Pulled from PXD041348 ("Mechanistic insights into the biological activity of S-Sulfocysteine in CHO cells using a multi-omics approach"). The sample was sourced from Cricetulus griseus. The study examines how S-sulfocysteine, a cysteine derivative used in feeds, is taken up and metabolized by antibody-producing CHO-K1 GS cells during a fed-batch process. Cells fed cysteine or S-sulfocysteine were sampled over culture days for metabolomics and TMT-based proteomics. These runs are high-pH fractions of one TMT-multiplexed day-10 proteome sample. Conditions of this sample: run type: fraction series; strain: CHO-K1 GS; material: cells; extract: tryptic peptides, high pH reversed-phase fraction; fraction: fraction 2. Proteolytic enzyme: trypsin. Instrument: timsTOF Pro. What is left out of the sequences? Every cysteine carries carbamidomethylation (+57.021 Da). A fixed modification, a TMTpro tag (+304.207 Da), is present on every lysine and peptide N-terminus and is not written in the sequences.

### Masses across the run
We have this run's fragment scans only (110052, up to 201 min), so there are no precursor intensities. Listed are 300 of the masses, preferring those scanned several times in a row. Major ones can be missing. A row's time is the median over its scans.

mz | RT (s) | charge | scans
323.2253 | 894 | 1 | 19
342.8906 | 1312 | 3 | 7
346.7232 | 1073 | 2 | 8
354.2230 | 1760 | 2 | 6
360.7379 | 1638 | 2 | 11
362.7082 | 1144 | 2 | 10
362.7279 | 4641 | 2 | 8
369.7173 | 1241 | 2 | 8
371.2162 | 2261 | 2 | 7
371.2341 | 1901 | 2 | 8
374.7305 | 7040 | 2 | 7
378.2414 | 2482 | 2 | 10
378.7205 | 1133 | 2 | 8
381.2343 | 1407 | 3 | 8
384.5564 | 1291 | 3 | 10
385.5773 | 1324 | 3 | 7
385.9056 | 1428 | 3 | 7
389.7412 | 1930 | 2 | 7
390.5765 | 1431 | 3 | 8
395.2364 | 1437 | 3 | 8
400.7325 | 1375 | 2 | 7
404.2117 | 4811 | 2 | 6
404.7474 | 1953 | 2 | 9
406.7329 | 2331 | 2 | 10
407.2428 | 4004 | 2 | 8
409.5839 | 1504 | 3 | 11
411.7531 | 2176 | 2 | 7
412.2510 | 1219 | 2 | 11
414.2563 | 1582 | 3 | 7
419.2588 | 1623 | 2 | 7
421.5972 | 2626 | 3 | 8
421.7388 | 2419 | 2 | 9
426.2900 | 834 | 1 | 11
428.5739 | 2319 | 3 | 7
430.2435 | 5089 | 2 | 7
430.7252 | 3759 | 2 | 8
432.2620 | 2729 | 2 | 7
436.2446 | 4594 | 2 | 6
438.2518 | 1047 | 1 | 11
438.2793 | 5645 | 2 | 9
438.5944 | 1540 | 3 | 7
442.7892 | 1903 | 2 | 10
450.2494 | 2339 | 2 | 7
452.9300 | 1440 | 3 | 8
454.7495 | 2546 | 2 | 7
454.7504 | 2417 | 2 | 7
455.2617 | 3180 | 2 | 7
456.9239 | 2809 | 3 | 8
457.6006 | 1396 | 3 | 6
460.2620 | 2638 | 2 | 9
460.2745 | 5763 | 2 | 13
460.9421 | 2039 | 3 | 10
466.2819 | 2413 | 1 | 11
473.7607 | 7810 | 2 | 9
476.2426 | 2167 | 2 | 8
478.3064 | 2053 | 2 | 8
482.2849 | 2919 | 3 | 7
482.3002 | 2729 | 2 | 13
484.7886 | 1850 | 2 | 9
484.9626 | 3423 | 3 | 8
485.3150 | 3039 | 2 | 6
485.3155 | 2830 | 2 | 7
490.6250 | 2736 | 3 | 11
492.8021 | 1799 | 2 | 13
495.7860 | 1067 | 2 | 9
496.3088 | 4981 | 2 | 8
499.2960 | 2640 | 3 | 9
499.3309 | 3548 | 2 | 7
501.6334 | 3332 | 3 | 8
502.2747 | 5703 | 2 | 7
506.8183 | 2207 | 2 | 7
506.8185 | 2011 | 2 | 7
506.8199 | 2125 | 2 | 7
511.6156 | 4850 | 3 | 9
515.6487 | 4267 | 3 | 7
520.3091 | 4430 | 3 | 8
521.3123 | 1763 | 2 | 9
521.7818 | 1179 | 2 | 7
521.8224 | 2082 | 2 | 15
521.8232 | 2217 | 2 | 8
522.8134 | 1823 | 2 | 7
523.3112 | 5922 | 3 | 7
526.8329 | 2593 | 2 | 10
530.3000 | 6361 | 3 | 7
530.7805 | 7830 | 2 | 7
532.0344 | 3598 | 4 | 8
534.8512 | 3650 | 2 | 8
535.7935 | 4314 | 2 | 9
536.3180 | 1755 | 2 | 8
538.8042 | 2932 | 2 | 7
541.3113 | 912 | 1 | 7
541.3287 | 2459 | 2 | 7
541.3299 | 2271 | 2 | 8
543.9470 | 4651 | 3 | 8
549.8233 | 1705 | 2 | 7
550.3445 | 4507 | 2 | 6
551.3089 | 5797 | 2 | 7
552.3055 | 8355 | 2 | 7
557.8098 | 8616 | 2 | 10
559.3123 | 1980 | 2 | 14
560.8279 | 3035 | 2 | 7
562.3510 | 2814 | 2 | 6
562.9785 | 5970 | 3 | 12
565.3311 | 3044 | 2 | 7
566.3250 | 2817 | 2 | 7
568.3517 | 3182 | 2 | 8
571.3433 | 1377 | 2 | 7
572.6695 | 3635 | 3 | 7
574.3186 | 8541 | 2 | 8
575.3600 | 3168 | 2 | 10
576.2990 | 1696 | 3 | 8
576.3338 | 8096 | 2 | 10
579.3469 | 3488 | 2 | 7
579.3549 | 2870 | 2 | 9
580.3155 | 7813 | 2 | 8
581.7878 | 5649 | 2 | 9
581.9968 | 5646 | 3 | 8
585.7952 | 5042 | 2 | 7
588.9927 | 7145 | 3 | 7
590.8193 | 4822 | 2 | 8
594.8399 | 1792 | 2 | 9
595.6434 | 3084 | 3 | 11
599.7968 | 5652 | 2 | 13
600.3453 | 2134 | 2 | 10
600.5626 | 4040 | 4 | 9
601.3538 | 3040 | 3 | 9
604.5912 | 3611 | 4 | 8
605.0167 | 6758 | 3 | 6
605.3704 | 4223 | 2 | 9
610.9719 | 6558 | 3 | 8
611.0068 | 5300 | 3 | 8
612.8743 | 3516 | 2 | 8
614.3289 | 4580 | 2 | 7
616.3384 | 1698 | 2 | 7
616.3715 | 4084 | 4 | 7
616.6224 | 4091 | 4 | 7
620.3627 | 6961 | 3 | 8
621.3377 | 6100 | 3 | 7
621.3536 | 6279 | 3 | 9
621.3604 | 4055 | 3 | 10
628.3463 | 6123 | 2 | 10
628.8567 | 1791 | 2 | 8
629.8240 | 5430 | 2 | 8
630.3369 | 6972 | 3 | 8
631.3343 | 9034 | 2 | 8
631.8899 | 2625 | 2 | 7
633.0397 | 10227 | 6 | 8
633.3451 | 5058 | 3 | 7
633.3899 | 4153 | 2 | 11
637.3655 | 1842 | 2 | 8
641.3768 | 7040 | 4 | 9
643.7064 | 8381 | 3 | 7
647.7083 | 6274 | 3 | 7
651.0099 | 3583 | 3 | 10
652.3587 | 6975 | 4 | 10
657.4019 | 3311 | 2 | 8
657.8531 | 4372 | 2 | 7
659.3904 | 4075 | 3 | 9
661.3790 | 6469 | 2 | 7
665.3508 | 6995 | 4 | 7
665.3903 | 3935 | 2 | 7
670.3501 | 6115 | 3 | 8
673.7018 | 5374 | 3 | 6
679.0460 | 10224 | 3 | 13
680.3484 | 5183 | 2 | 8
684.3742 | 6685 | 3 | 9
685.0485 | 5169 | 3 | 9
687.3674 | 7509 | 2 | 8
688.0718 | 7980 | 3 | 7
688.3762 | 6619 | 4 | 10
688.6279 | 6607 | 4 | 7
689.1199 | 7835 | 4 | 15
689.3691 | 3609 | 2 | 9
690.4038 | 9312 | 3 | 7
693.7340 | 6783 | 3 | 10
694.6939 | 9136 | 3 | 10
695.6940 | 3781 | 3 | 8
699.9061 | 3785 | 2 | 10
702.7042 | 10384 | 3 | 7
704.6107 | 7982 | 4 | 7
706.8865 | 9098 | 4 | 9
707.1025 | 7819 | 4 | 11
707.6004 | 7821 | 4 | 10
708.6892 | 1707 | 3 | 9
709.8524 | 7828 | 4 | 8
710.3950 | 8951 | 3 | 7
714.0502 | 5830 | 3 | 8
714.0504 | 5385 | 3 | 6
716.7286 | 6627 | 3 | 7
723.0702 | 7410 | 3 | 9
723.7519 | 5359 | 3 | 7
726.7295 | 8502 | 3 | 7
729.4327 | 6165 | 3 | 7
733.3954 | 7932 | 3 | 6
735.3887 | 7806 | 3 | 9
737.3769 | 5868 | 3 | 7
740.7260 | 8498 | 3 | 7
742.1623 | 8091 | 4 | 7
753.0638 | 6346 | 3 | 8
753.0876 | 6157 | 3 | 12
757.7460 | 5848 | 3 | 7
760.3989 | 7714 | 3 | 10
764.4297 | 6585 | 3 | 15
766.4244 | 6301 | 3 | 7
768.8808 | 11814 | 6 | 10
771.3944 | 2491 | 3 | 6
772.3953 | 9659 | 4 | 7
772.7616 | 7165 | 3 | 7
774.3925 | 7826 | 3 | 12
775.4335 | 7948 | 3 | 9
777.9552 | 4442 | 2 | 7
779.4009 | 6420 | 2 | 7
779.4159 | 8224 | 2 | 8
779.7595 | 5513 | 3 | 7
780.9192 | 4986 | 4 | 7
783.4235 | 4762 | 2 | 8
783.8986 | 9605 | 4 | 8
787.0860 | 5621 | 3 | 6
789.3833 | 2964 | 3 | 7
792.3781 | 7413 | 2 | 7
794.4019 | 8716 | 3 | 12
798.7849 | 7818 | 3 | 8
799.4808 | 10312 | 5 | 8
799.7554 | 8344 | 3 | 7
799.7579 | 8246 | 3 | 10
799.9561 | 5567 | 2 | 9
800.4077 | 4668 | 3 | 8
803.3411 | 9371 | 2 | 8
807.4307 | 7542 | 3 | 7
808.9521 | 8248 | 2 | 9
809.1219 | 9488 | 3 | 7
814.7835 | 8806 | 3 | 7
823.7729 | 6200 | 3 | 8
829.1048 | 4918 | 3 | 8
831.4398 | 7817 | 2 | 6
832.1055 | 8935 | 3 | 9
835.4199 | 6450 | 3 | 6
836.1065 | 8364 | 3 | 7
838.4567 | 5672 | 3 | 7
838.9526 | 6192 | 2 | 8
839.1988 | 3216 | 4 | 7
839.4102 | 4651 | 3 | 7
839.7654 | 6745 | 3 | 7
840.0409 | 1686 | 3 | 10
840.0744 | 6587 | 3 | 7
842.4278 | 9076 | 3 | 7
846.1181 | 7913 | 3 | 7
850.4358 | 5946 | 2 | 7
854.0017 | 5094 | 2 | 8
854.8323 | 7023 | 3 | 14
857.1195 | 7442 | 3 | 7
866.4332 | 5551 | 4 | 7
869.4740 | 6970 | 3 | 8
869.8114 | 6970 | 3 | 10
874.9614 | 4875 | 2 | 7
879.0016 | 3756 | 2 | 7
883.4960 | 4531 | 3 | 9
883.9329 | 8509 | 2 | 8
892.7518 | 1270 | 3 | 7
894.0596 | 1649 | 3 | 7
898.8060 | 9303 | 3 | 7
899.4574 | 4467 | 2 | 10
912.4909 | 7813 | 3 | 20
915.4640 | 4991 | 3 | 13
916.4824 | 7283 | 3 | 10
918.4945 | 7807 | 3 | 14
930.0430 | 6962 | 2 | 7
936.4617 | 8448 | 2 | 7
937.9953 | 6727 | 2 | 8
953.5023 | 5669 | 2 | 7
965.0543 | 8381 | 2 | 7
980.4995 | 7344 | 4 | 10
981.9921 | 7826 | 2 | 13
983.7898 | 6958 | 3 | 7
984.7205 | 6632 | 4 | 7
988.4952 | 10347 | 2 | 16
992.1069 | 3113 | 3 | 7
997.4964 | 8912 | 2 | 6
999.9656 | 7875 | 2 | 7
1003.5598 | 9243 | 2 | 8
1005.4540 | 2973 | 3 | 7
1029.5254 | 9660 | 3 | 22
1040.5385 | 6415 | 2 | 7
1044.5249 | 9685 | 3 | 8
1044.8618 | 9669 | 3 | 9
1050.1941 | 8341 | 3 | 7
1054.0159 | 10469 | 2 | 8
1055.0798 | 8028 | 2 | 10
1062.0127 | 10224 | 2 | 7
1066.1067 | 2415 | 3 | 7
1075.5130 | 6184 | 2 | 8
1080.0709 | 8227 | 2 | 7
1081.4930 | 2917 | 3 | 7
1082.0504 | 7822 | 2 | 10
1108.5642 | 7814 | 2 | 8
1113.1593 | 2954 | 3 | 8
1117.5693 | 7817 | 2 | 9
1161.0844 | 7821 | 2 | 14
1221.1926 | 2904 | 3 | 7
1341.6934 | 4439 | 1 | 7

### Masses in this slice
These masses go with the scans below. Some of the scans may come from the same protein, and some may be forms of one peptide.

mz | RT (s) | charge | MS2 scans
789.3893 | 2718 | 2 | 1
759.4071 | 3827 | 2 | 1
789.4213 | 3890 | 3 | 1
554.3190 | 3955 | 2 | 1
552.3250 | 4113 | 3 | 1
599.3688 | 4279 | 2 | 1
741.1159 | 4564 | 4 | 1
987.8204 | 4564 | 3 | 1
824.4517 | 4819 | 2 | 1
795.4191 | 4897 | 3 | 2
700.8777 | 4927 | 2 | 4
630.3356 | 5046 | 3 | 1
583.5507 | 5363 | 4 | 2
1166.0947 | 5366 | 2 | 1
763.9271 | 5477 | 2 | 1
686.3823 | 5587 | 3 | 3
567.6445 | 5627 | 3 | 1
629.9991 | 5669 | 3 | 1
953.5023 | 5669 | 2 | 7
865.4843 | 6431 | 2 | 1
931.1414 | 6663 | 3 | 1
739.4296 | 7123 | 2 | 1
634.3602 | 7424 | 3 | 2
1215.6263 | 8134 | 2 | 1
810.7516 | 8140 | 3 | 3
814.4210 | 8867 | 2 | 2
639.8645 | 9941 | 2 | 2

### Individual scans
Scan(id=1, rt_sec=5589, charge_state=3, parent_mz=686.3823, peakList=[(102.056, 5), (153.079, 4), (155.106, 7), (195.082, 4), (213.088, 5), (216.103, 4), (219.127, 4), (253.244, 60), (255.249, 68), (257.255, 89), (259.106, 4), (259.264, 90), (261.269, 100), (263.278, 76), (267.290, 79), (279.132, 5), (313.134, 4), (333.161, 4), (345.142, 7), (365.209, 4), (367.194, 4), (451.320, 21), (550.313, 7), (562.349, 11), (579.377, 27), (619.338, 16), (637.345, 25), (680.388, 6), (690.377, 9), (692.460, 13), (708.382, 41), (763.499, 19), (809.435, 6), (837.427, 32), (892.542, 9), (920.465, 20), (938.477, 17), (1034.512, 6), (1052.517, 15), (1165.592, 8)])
Sequences that fit:
* GTSSAETNLEALQK (99%)
Annotated peaks: 708.382 (b5) | 837.427 (b6) | 579.377 (y2) | 637.345 (b4) | 451.320 (y1) | 920.465 (b7-H2O) | 763.499 (y4) | 938.477 (b7) | 619.338 (b4-H2O) | 1052.517 (b8) | 692.460 (y3) | 562.349 (y2-NH3) | 892.542 (y5) | 690.377 (b5-H2O) | 1165.592 (b9) | 550.313 (b3) | 345.142 (int ETN) | 1034.512 (b8-H2O) | 680.388 (prec-H2O^3) | 809.435 (a6) | 102.056 (Imm-E)

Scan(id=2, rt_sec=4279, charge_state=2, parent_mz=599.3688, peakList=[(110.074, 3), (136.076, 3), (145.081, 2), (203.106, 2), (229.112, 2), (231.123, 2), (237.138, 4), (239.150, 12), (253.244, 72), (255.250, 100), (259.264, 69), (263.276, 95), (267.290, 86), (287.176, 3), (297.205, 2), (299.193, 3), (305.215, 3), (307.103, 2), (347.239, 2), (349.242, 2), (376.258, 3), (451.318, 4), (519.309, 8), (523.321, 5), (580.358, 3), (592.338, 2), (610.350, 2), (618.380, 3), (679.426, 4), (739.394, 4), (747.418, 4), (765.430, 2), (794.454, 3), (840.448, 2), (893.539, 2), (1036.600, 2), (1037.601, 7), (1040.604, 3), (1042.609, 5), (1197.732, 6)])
Sequences that fit: not identified

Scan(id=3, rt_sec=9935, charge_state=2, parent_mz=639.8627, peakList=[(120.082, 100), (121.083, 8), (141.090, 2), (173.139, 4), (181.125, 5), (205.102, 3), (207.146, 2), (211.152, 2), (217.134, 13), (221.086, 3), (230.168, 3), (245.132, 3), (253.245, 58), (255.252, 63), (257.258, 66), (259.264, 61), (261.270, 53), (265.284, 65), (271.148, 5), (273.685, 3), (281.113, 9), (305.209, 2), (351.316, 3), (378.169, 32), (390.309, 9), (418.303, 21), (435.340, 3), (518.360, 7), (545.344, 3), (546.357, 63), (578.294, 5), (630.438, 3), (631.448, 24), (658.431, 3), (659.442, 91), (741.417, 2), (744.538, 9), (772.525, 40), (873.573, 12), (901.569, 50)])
Sequences that fit:
* LQLLEPFD (99%)
Annotated peaks: 120.082 (Imm-F) | 659.442 (b3) | 546.357 (b2) | 901.569 (b5) | 772.525 (b4) | 378.169 (y3) | 631.448 (a3) | 418.303 (b1) | 873.573 (a5) | 390.309 (a1) | 281.113 (y2) | 518.360 (a2)

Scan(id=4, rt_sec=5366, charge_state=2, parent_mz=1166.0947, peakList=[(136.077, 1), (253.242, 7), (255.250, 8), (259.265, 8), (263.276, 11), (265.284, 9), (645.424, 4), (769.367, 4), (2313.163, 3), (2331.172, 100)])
Sequences that fit:
* SDFDPGQDTYQQPPK (60%)
Annotated peaks: 2331.172 (prec) | 645.424 (y3) | 769.367 (b4) | 136.077 (Imm-Y)

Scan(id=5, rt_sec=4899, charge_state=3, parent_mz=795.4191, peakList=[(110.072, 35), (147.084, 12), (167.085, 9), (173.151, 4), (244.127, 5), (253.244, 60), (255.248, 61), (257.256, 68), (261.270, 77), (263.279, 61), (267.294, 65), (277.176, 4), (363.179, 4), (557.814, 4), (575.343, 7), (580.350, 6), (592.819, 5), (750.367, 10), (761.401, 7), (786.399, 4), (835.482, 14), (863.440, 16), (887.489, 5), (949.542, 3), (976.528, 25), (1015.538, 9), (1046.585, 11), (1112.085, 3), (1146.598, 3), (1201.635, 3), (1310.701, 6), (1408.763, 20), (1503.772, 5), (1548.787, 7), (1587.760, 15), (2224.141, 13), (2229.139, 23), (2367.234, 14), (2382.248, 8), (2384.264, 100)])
Sequences that fit:
* DNTDIIPQHPNPSAEK (90%)
Annotated peaks: 2384.264 (prec) | 110.072 (Imm-H) | 976.528 (b6) | 1408.763 (y10) | 863.440 (b5) | 835.482 (y5) | 1046.585 (y7) | 750.367 (b4) | 1201.635 (b8) | 949.542 (y6)

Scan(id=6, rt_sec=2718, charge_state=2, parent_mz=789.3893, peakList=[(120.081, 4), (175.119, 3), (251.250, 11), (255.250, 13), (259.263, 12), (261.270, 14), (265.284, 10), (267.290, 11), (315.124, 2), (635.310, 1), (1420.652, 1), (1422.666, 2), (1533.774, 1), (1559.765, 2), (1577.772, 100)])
Sequences that fit:
* FSSSTEQSSASR (60%)
Annotated peaks: 1577.772 (prec) | 120.081 (Imm-F) | 175.119 (y1) | 635.310 (y6)

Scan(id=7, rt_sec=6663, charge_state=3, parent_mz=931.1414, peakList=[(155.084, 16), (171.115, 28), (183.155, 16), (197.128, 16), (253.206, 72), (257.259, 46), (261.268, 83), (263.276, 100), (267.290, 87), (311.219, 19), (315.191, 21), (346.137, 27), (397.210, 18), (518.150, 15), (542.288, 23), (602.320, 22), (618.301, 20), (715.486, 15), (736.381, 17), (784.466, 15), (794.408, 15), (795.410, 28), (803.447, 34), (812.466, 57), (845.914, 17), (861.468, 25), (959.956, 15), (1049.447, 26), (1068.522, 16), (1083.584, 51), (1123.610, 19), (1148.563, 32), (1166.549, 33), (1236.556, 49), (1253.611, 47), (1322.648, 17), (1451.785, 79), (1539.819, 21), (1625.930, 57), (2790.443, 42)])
Sequences that fit:
* LSECEGSVSSPTLGPSSPLATPASR (90%)
Annotated peaks: 1451.785 (y15) | 812.466 (y8) | 1083.584 (y11) | 1253.611 (b9) | 1166.549 (b8) | 1148.563 (b8-H2O) | 542.288 (y11^2) | 602.320 (y6) | 1322.648 (b10-H2O) | 794.408 (b4)

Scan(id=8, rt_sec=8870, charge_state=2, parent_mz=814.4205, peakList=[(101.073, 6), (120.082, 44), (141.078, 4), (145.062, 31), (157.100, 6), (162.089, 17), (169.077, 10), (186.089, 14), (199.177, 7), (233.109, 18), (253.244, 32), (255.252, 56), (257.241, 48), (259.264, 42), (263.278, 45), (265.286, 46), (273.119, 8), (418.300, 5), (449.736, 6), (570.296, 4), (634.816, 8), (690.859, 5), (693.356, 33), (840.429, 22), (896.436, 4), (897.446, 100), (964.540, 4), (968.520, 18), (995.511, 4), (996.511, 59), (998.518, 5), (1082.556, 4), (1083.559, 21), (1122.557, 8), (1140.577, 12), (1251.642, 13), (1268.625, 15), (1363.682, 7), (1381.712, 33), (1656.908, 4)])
Sequences that fit:
* LCDFGVSGQLID (99%)
Annotated peaks: 897.446 (b5) | 996.511 (b6) | 120.082 (Imm-F) | 1381.712 (b10) | 693.356 (b3) | 145.062 (int SG) | 840.429 (b4) | 1083.559 (b7) | 968.520 (a6) | 1268.625 (b9) | 186.089 (int GQ) | 1140.577 (b8) | 273.119 (int SGQ) | 1122.557 (b8-H2O) | 1363.682 (b10-H2O) | 418.300 (b1)

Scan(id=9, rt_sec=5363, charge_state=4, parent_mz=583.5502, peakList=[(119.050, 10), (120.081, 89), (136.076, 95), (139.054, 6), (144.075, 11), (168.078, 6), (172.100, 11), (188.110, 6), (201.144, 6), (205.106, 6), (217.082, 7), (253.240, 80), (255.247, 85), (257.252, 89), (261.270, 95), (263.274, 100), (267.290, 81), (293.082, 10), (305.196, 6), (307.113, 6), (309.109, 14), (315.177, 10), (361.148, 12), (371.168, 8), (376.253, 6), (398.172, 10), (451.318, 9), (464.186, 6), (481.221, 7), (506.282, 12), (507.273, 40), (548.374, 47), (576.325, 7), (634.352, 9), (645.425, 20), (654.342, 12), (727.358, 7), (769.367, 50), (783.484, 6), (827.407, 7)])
Sequences that fit:
* SDFDPGQDTYQQPPK (90%)
Annotated peaks: 136.076 (Imm-Y) | 120.081 (Imm-F) | 769.367 (b4) | 548.374 (y2) | 507.273 (b2) | 645.425 (y3) | 654.342 (b3) | 451.318 (y1)

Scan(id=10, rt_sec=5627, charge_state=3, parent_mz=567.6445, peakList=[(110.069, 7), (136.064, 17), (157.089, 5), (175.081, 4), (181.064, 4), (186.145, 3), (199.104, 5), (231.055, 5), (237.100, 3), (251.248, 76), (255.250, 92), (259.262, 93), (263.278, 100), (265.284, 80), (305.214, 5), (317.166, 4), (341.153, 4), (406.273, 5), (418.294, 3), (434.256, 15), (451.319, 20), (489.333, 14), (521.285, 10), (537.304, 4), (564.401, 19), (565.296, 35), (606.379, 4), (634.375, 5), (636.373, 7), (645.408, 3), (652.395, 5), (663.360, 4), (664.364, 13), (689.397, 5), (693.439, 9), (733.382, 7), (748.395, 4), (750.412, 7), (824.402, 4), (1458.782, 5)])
Sequences that fit:
* EMVCSPELK (99%)
Annotated peaks: 565.296 (b2) | 451.319 (y1) | 564.401 (y2) | 434.256 (b1) | 664.364 (b3) | 693.439 (y3) | 636.373 (a3) | 305.214 (whole tag) | 824.402 (b4) | 537.304 (a2)

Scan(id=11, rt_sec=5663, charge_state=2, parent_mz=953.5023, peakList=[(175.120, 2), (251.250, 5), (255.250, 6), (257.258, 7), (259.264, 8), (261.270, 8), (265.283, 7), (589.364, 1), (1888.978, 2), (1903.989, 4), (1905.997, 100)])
Sequences that fit:
* NAVTQEFGPVPDTAR (60%)
Annotated peaks: 1905.997 (prec) | 175.120 (y1) | 589.364 (b3)

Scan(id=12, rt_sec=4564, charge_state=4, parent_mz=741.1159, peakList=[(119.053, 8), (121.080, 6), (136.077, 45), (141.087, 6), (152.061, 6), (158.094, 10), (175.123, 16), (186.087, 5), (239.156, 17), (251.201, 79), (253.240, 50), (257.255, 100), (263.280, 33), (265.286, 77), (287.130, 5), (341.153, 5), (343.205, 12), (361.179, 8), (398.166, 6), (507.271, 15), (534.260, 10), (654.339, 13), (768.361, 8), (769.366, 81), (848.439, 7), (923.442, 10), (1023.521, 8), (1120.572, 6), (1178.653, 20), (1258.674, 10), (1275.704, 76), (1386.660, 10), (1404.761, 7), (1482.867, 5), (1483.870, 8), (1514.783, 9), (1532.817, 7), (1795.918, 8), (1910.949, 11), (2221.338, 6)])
Against scan 9, this peptide measures about 630.26 Da heavier. Shared peaks include that scan's b2, b3 and b4. Moved by the same mass: scan 9's y2 to 1178.653 (y8 here), y3 to 1275.704 (y9 here).
Sequences that fit:
* SDFDPGQDTYQQPPKDSSGQR (90%)
Annotated peaks: 769.366 (b4) | 1275.704 (y9) | 136.077 (Imm-Y) | 1178.653 (y8) | 507.271 (b2) | 654.339 (b3) | 1910.949 (y14) | 158.094 (y1-NH3) | 1258.674 (y9-NH3) | 534.260 (y5) | 923.442 (b6) | 1514.783 (y11-NH3) | 1795.918 (y13) | 398.166 (int DPGQ)

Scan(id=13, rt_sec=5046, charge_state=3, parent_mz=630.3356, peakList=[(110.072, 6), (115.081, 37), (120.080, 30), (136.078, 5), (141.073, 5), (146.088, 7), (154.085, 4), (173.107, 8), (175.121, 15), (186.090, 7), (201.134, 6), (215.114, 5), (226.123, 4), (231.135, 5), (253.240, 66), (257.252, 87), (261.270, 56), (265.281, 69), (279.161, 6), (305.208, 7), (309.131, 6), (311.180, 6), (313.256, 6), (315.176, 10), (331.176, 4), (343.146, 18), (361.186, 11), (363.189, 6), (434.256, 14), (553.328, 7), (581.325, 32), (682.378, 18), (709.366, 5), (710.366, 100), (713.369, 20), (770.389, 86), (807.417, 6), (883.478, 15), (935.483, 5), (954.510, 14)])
Sequences that fit:
* EFEPQAIGGGAQQPR (99%)
Annotated peaks: 710.366 (b3) | 770.389 (y8) | 581.325 (b2) | 120.080 (Imm-F) | 713.369 (y7) | 682.378 (a3) | 883.478 (y9) | 175.121 (y1) | 434.256 (b1) | 954.510 (y10) | 553.328 (a2) | 807.417 (b4) | 935.483 (b5)

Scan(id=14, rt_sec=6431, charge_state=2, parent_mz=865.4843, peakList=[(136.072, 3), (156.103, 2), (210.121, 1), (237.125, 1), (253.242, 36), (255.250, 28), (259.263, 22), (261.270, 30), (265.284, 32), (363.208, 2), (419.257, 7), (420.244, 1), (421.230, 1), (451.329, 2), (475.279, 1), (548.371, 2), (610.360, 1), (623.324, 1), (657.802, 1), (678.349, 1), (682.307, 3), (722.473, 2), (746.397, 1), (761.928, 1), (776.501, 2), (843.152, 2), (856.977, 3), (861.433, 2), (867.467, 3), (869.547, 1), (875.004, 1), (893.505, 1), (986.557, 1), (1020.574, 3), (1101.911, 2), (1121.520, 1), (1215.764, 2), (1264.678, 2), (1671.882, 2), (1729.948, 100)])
Sequences that fit:
* NPETDFLTGK (75%)
Annotated peaks: 419.257 (b1) | 856.977 (prec-NH3^2) | 722.473 (y4) | 861.433 (b5) | 869.547 (y5) | 746.397 (b4)

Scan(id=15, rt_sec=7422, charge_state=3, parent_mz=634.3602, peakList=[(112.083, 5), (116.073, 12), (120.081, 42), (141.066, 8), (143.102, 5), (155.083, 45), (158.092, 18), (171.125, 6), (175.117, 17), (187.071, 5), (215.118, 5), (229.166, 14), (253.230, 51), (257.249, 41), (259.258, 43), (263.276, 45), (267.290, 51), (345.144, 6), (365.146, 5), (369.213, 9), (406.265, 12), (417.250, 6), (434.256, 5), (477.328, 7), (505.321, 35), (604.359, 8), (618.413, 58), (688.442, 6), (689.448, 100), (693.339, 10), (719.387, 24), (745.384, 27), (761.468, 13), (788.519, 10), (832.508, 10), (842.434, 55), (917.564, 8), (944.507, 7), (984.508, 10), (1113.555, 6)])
Sequences that fit:
* TVLAVEAAPGELVGDR (99%)
Annotated peaks: 689.448 (b4) | 618.413 (b3) | 842.434 (y8) | 155.083 (int PG) | 505.321 (b2) | 745.384 (y7) | 158.092 (y1-NH3) | 175.117 (y1) | 406.265 (b1) | 788.519 (b5) | 984.508 (y10) | 917.564 (b6) | 477.328 (a2) | 1113.555 (y11) | 187.071 (int GE)

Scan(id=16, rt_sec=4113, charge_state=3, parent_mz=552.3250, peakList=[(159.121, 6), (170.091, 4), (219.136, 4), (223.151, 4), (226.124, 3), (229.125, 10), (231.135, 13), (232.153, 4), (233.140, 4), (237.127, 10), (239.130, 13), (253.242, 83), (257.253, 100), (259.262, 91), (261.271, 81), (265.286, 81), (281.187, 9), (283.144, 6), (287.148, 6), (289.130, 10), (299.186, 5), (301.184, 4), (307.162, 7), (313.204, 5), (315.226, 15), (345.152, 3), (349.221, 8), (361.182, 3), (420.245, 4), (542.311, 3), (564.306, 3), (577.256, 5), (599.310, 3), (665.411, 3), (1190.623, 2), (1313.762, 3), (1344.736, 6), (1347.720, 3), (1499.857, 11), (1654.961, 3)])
Sequences that fit:
* DKILSEEGR (85%)
Annotated peaks: 289.130 (y5^2) | 577.256 (y5) | 420.245 (b1) | 361.182 (y3) | 1654.961 (prec)

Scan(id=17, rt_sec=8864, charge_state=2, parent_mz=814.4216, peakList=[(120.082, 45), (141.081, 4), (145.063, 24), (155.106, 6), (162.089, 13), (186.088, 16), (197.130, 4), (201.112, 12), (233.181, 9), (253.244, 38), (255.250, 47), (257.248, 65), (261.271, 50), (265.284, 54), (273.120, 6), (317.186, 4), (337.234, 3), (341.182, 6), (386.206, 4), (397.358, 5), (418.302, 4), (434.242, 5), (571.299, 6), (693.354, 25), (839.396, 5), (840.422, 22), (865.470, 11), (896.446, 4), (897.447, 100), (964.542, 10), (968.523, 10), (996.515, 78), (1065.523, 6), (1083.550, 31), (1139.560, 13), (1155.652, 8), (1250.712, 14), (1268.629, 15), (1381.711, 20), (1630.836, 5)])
The same precursor as scan 8 and at about the same time. The peaks in common include that scan's b1, b3, b4, b5, b6, b7, b9 and b10.
Sequences that fit:
* LCDFGVSGQLID (99%)
Annotated peaks: 897.447 (b5) | 996.515 (b6) | 120.082 (Imm-F) | 1083.550 (b7) | 693.354 (b3) | 840.422 (b4) | 1381.711 (b10) | 186.088 (int GQ) | 1268.629 (b9) | 968.523 (a6) | 273.120 (int SGQ) | 386.206 (int SGQL) | 418.302 (b1)

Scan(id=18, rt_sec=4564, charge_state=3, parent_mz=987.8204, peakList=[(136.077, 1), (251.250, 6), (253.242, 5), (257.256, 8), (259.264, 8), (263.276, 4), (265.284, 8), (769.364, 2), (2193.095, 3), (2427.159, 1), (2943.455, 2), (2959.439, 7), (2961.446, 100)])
Sequences that fit:
* SDFDPGQDTYQQPPKDSSGQR (60%)
Annotated peaks: 2961.446 (prec) | 2193.095 (y17) | 769.364 (b4) | 136.077 (Imm-Y)

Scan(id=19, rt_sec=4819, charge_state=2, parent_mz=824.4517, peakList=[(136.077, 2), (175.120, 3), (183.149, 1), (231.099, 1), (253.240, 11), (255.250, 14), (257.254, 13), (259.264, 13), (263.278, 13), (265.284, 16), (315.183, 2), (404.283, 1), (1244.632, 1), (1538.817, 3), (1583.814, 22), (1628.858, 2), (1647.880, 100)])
Sequences that fit:
* VAGGSGSGSPLLEGR (60%)
Annotated peaks: 175.120 (y1) | 1244.632 (y14) | 404.283 (b1)

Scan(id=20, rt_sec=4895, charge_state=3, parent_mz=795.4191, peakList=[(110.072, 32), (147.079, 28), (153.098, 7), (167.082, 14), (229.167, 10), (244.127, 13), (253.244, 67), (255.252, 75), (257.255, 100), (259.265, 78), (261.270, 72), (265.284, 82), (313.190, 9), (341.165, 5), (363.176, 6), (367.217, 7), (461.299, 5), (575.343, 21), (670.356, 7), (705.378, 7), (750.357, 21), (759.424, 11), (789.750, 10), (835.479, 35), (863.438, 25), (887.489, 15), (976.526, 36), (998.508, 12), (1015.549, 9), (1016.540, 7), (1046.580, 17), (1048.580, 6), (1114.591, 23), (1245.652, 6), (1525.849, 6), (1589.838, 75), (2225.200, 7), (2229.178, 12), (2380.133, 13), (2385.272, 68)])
Same precursor as scan 5 and at about the same time. Shared peaks include scan 5's b4, b5, b6, y5 and y7.
Sequences that fit:
* DNTDIIPQHPNPSAEK (90%)
Annotated peaks: 976.526 (b6) | 835.479 (y5) | 110.072 (Imm-H) | 863.438 (b5) | 750.357 (b4) | 1046.580 (y7) | 789.750 (prec-NH3^3)

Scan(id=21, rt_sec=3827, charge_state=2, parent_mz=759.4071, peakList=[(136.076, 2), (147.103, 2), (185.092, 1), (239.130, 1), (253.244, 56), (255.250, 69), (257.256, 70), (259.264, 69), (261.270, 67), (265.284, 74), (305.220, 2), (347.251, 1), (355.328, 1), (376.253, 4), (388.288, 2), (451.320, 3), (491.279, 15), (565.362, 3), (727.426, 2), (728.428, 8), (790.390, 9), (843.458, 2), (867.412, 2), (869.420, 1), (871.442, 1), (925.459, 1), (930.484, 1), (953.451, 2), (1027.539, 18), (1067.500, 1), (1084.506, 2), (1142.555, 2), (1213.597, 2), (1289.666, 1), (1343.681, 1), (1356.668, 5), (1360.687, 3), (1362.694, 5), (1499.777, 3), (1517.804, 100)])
Sequences that fit:
* ADPSDYNK (90%)
Annotated peaks: 1517.804 (prec) | 1027.539 (y6) | 491.279 (b2) | 790.390 (b5) | 728.428 (y3) | 376.253 (b1) | 451.320 (y1) | 565.362 (y2) | 136.076 (Imm-Y) | 953.451 (b6) | 843.458 (y4) | 1142.555 (y7) | 1067.500 (b7) | 930.484 (y5) | 925.459 (a6)

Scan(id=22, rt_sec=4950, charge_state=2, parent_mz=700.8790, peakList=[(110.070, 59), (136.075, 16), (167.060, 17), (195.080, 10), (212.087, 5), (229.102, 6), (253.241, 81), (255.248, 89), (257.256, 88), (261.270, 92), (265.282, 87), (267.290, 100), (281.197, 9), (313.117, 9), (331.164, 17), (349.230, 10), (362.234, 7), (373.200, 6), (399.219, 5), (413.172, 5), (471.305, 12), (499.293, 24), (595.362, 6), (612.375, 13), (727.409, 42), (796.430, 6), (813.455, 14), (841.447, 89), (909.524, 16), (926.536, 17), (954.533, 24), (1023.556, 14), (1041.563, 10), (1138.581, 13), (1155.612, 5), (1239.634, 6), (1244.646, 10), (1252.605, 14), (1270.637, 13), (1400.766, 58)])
Sequences that fit:
* GHLDNISNNL (99%)
Annotated peaks: 841.447 (b5) | 110.070 (Imm-H) | 727.409 (b4) | 954.533 (b6) | 499.293 (b2) | 926.536 (a6) | 1252.605 (b9-NH3) | 813.455 (a5) | 1023.556 (b7-H2O) | 1138.581 (b8-NH3) | 612.375 (b3) | 471.305 (a2) | 1041.563 (b7) | 362.234 (b1) | 1155.612 (b8)

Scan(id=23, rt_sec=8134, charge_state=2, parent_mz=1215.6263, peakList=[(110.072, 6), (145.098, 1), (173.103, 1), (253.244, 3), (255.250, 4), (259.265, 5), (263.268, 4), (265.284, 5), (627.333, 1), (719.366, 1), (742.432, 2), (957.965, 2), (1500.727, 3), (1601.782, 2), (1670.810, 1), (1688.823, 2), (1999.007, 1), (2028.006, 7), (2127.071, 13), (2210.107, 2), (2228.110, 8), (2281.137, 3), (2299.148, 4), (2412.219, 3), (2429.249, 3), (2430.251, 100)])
Sequences that fit:
* NDANPETHAFVTSPEIVTAL (90%)
Annotated peaks: 2430.251 (prec) | 2127.071 (b17) | 2228.110 (b18) | 2028.006 (b16) | 110.072 (Imm-H) | 2299.148 (b19) | 2281.137 (b19-H2O) | 1500.727 (b11) | 742.432 (y7) | 957.965 (b15^2) | 2210.107 (b18-H2O) | 1688.823 (b13) | 1601.782 (b12) | 1670.810 (b13-H2O) | 719.366 (b4)

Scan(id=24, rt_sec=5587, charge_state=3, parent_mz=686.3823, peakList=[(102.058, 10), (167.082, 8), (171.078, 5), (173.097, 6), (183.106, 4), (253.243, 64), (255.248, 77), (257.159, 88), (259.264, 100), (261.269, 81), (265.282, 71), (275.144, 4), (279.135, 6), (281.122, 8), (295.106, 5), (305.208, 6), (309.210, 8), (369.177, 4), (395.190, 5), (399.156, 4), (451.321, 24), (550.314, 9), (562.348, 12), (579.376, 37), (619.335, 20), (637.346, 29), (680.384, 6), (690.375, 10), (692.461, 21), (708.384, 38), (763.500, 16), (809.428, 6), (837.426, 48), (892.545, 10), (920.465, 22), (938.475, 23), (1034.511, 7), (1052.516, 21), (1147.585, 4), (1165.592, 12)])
Same precursor as scan 1 and at about the same time. The peaks in common include scan 1's b7, b8, b9, y1, y2, y3, y4 and y5.
Sequences that fit:
* GTSSAETNLEALQK (99%)
Annotated peaks: 837.426 (b6) | 708.384 (b5) | 579.376 (y2) | 637.346 (b4) | 451.321 (y1) | 938.475 (b7) | 920.465 (b7-H2O) | 692.461 (y3) | 1052.516 (b8) | 619.335 (b4-H2O) | 763.500 (y4) | 1165.592 (b9) | 562.348 (y2-NH3) | 690.375 (b5-H2O) | 892.545 (y5) | 550.314 (b3) | 1034.511 (b8-H2O) | 680.384 (prec-H2O^3) | 809.428 (a6) | 1147.585 (b9-H2O)

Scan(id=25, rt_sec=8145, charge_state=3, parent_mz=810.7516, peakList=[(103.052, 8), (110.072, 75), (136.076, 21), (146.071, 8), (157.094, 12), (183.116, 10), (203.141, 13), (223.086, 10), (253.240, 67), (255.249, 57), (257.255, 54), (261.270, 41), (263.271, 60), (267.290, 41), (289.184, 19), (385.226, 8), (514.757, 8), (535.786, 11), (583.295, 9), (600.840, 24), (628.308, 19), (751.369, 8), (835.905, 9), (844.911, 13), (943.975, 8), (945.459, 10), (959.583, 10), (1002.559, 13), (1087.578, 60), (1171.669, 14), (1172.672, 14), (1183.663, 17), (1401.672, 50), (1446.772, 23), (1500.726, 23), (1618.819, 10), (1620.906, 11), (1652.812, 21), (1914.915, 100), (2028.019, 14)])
Sequences that fit:
* NDANPETHAFVTSPEIVTAL (45%)
Annotated peaks: 1914.915 (b15) | 110.072 (Imm-H) | 1401.672 (b10) | 1500.726 (b11) | 2028.019 (b16) | 203.141 (y2) | 844.911 (b13^2) | 945.459 (b6) | 835.905 (b13-H2O^2)

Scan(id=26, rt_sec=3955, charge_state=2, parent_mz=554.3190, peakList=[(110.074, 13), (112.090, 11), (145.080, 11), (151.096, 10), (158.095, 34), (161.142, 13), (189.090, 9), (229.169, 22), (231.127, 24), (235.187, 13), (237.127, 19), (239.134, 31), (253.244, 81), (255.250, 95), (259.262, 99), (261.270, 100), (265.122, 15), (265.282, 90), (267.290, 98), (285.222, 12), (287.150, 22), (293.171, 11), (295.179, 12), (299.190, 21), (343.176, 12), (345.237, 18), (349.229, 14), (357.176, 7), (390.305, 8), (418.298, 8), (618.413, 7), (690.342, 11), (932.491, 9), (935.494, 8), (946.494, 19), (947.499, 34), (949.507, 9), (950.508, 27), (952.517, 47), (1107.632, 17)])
Sequences that fit:
* ILSEEGR (45%)
* LSLEADR (40%)
More than one sequence is compatible with the scan.
Annotated peaks (first sequence): 158.095 (y1-NH3) | 1107.632 (prec) | 343.176 (y3-H2O) | 690.342 (y6) | 390.305 (a1) | 418.298 (b1) | 618.413 (b3)

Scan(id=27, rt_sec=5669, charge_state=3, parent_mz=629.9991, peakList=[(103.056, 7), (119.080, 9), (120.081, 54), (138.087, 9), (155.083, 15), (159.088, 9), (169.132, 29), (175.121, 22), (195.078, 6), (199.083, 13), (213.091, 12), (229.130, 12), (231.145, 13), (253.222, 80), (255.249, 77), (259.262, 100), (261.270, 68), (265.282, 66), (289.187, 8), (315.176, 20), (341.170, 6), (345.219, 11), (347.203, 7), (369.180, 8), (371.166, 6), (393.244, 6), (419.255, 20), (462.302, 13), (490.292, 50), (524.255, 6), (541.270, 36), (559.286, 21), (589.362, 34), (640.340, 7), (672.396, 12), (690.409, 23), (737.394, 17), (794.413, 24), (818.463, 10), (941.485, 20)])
Sequences that fit:
* NAVTQEFGPVPD[Dehydrated]TAR (80%)
* NAVTQEFGPVPDT[Dehydrated]AR (10%)
Too few site-determining ions to place the modification firmly.
Annotated peaks (first sequence): 120.081 (Imm-F) | 490.292 (b2) | 541.270 (y5) | 589.362 (b3) | 794.413 (y8) | 690.409 (b4) | 175.121 (y1) | 419.255 (b1) | 941.485 (y9) | 737.394 (y7) | 462.302 (a2) | 672.396 (b4-H2O) | 229.130 (y2-NH3) | 818.463 (b5) | 347.203 (y3) | 640.340 (y6)

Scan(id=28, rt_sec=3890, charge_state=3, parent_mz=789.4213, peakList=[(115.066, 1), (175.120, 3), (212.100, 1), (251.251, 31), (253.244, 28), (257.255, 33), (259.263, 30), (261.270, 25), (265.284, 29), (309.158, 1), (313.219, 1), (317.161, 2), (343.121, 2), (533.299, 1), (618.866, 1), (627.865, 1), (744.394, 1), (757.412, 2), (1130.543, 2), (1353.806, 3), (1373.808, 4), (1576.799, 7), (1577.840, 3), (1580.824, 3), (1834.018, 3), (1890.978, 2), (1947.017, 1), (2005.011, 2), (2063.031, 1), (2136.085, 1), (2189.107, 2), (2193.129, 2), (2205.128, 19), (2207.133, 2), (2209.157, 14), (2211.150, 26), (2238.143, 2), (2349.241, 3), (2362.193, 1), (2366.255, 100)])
Sequences that fit:
* GGGGPGGEQETQELASKR (90%)
Annotated peaks: 2366.255 (prec) | 175.120 (y1) | 2005.011 (y17) | 1130.543 (b10) | 1890.978 (y15) | 533.299 (b4) | 744.394 (b7) | 618.866 (y8^2)

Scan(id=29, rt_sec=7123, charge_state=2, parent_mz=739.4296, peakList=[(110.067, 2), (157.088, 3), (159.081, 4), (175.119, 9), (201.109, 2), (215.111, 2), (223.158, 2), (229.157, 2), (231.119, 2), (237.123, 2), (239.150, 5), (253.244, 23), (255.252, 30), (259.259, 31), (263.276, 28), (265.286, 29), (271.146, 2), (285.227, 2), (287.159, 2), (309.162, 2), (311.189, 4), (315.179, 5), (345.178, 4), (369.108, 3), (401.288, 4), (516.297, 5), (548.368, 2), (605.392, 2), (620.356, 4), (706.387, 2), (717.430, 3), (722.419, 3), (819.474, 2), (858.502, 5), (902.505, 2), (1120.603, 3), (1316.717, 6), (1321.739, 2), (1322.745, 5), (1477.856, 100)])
Sequences that fit:
* TVDTLQDIIR (90%)
Annotated peaks: 1477.856 (prec) | 175.119 (y1) | 858.502 (y7) | 401.288 (y3) | 620.356 (b3)

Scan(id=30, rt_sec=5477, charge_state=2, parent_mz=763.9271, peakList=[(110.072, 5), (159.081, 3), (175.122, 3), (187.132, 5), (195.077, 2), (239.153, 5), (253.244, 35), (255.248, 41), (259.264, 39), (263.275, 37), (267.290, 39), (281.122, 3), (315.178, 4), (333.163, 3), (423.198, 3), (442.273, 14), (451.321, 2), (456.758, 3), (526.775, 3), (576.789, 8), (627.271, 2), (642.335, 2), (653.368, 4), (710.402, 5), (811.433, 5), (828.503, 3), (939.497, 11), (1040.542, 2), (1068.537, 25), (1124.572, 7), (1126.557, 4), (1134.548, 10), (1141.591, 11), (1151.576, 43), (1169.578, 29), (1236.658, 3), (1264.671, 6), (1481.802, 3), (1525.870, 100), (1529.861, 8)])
Sequences that fit:
* HPNGTQETILL (99%)
Annotated peaks: 1151.576 (b8-H2O) | 1169.578 (b8) | 1068.537 (b7) | 442.273 (b1) | 939.497 (b6) | 1141.591 (a8) | 576.789 (b8-NH3^2) | 1264.671 (b9-H2O) | 811.433 (b5) | 110.072 (Imm-H) | 653.368 (b3) | 627.271 (int PNGTQE) | 1040.542 (a7)

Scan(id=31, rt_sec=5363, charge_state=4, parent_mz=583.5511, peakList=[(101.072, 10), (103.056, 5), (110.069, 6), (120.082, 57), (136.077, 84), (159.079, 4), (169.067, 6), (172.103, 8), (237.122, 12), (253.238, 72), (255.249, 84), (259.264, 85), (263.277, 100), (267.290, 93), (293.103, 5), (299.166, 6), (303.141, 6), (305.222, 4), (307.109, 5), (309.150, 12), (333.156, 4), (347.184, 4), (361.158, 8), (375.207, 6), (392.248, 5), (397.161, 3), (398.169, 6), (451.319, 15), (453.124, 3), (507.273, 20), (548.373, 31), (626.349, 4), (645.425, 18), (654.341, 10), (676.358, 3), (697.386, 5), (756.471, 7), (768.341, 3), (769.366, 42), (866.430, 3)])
The same precursor as scan 9 and at about the same time. The peaks in common include that scan's b2, b3, b4, y1, y2 and y3.
Sequences that fit:
* SDFDPGQDTYQQPPK (99%)
Annotated peaks: 136.077 (Imm-Y) | 120.082 (Imm-F) | 769.366 (b4) | 548.373 (y2) | 507.273 (b2) | 645.425 (y3) | 451.319 (y1) | 654.341 (b3) | 101.072 (Imm-Q) | 398.169 (int DPGQ) | 392.248 (b1) | 626.349 (a3)

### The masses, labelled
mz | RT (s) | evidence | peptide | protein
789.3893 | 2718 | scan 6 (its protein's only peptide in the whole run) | FSSSTEQSSASR (uncertain) | Dvl2, if the peptide is right (rests on one peptide)
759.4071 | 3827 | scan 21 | ADPSDYNK | Aco2
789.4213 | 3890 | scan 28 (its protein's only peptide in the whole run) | GGGGPGGEQETQELASKR | Purine rich element binding protein B (A0A8C2L9N9) (rests on one peptide)
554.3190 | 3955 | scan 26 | ILSEEGR (only a guess) | Kcnab2, if the peptide is right
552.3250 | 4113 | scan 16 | DKILSEEGR | Kcnab2
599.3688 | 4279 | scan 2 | unknown | -
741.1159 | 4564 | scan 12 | SDFDPGQDTYQQPPKDSSGQR | Aco2
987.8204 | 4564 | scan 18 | SDFDPGQDTYQQPPKDSSGQR (uncertain) | Aco2, if the peptide is right
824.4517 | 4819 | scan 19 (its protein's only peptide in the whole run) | VAGGSGSGSPLLEGR (uncertain) | PTDSS2, if the peptide is right (rests on one peptide)
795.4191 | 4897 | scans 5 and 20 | DNTDIIPQHPNPSAEK | Tbc1d2b
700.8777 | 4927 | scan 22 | GHLDNISNNL | Aco2
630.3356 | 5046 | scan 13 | EFEPQAIGGGAQQPR | Scfd2
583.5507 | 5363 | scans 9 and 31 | SDFDPGQDTYQQPPK | Aco2
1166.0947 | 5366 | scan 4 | SDFDPGQDTYQQPPK (uncertain) | Aco2, if the peptide is right
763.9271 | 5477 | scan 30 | HPNGTQETILL | Aco2
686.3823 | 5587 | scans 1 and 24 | GTSSAETNLEALQK | MAP2K1
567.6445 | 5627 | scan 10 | EMVCSPELK | Tbc1d2b
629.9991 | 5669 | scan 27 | NAVTQEFGPVPD[Dehydrated]TAR (site uncertain) | Aco2
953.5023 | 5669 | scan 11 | NAVTQEFGPVPDTAR (uncertain) | Aco2, if the peptide is right
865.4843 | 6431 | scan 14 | NPETDFLTGK (uncertain) | Aco2, if the peptide is right
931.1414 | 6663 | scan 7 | LSECEGSVSSPTLGPSSPLATPASR | Tbc1d2b
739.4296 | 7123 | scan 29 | TVDTLQDIIR | Scfd2
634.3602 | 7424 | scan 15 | TVLAVEAAPGELVGDR | Tbc1d2b
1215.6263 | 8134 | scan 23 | NDANPETHAFVTSPEIVTAL | Aco2
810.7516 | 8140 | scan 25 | NDANPETHAFVTSPEIVTAL (only a guess) | Aco2, if the peptide is right
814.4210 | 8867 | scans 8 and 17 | LCDFGVSGQLID | MAP2K1
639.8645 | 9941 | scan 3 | LQLLEPFD | Aco2

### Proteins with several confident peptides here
- Scans 1, 8, 17 and 24: 2 peptides of Dual specificity mitogen-activated protein kinase kinase 1 (MAP2K1, Q63980). These scans cover residues 22-35 and 206-217 of its 393 residues.
- Scans 3, 9, 12, 21, 22, 23, 27, 30 and 31: 8 peptides of Aconitate hydratase, mitochondrial (Aco2, A0A8C2QP39). These scans cover residues 488-507, 543-563, 573-580, 616-625, 642-656, 718-725 and 752-762 of its 788 residues. Scans 4, 11, 14, 18 and 25 may belong here too.
- Scans 5, 7, 10, 15 and 20: 4 peptides of TBC1 domain family member 2B (Tbc1d2b, A0A8C2MI54). These scans cover residues 169-184, 187-202, 456-480 and 647-655 of its 962 residues.
- Scans 13 and 29: 2 peptides of Sec1 family domain containing 2 (Scfd2, A0A8C2M026). These scans cover residues 58-72 and 85-94 of its 684 residues.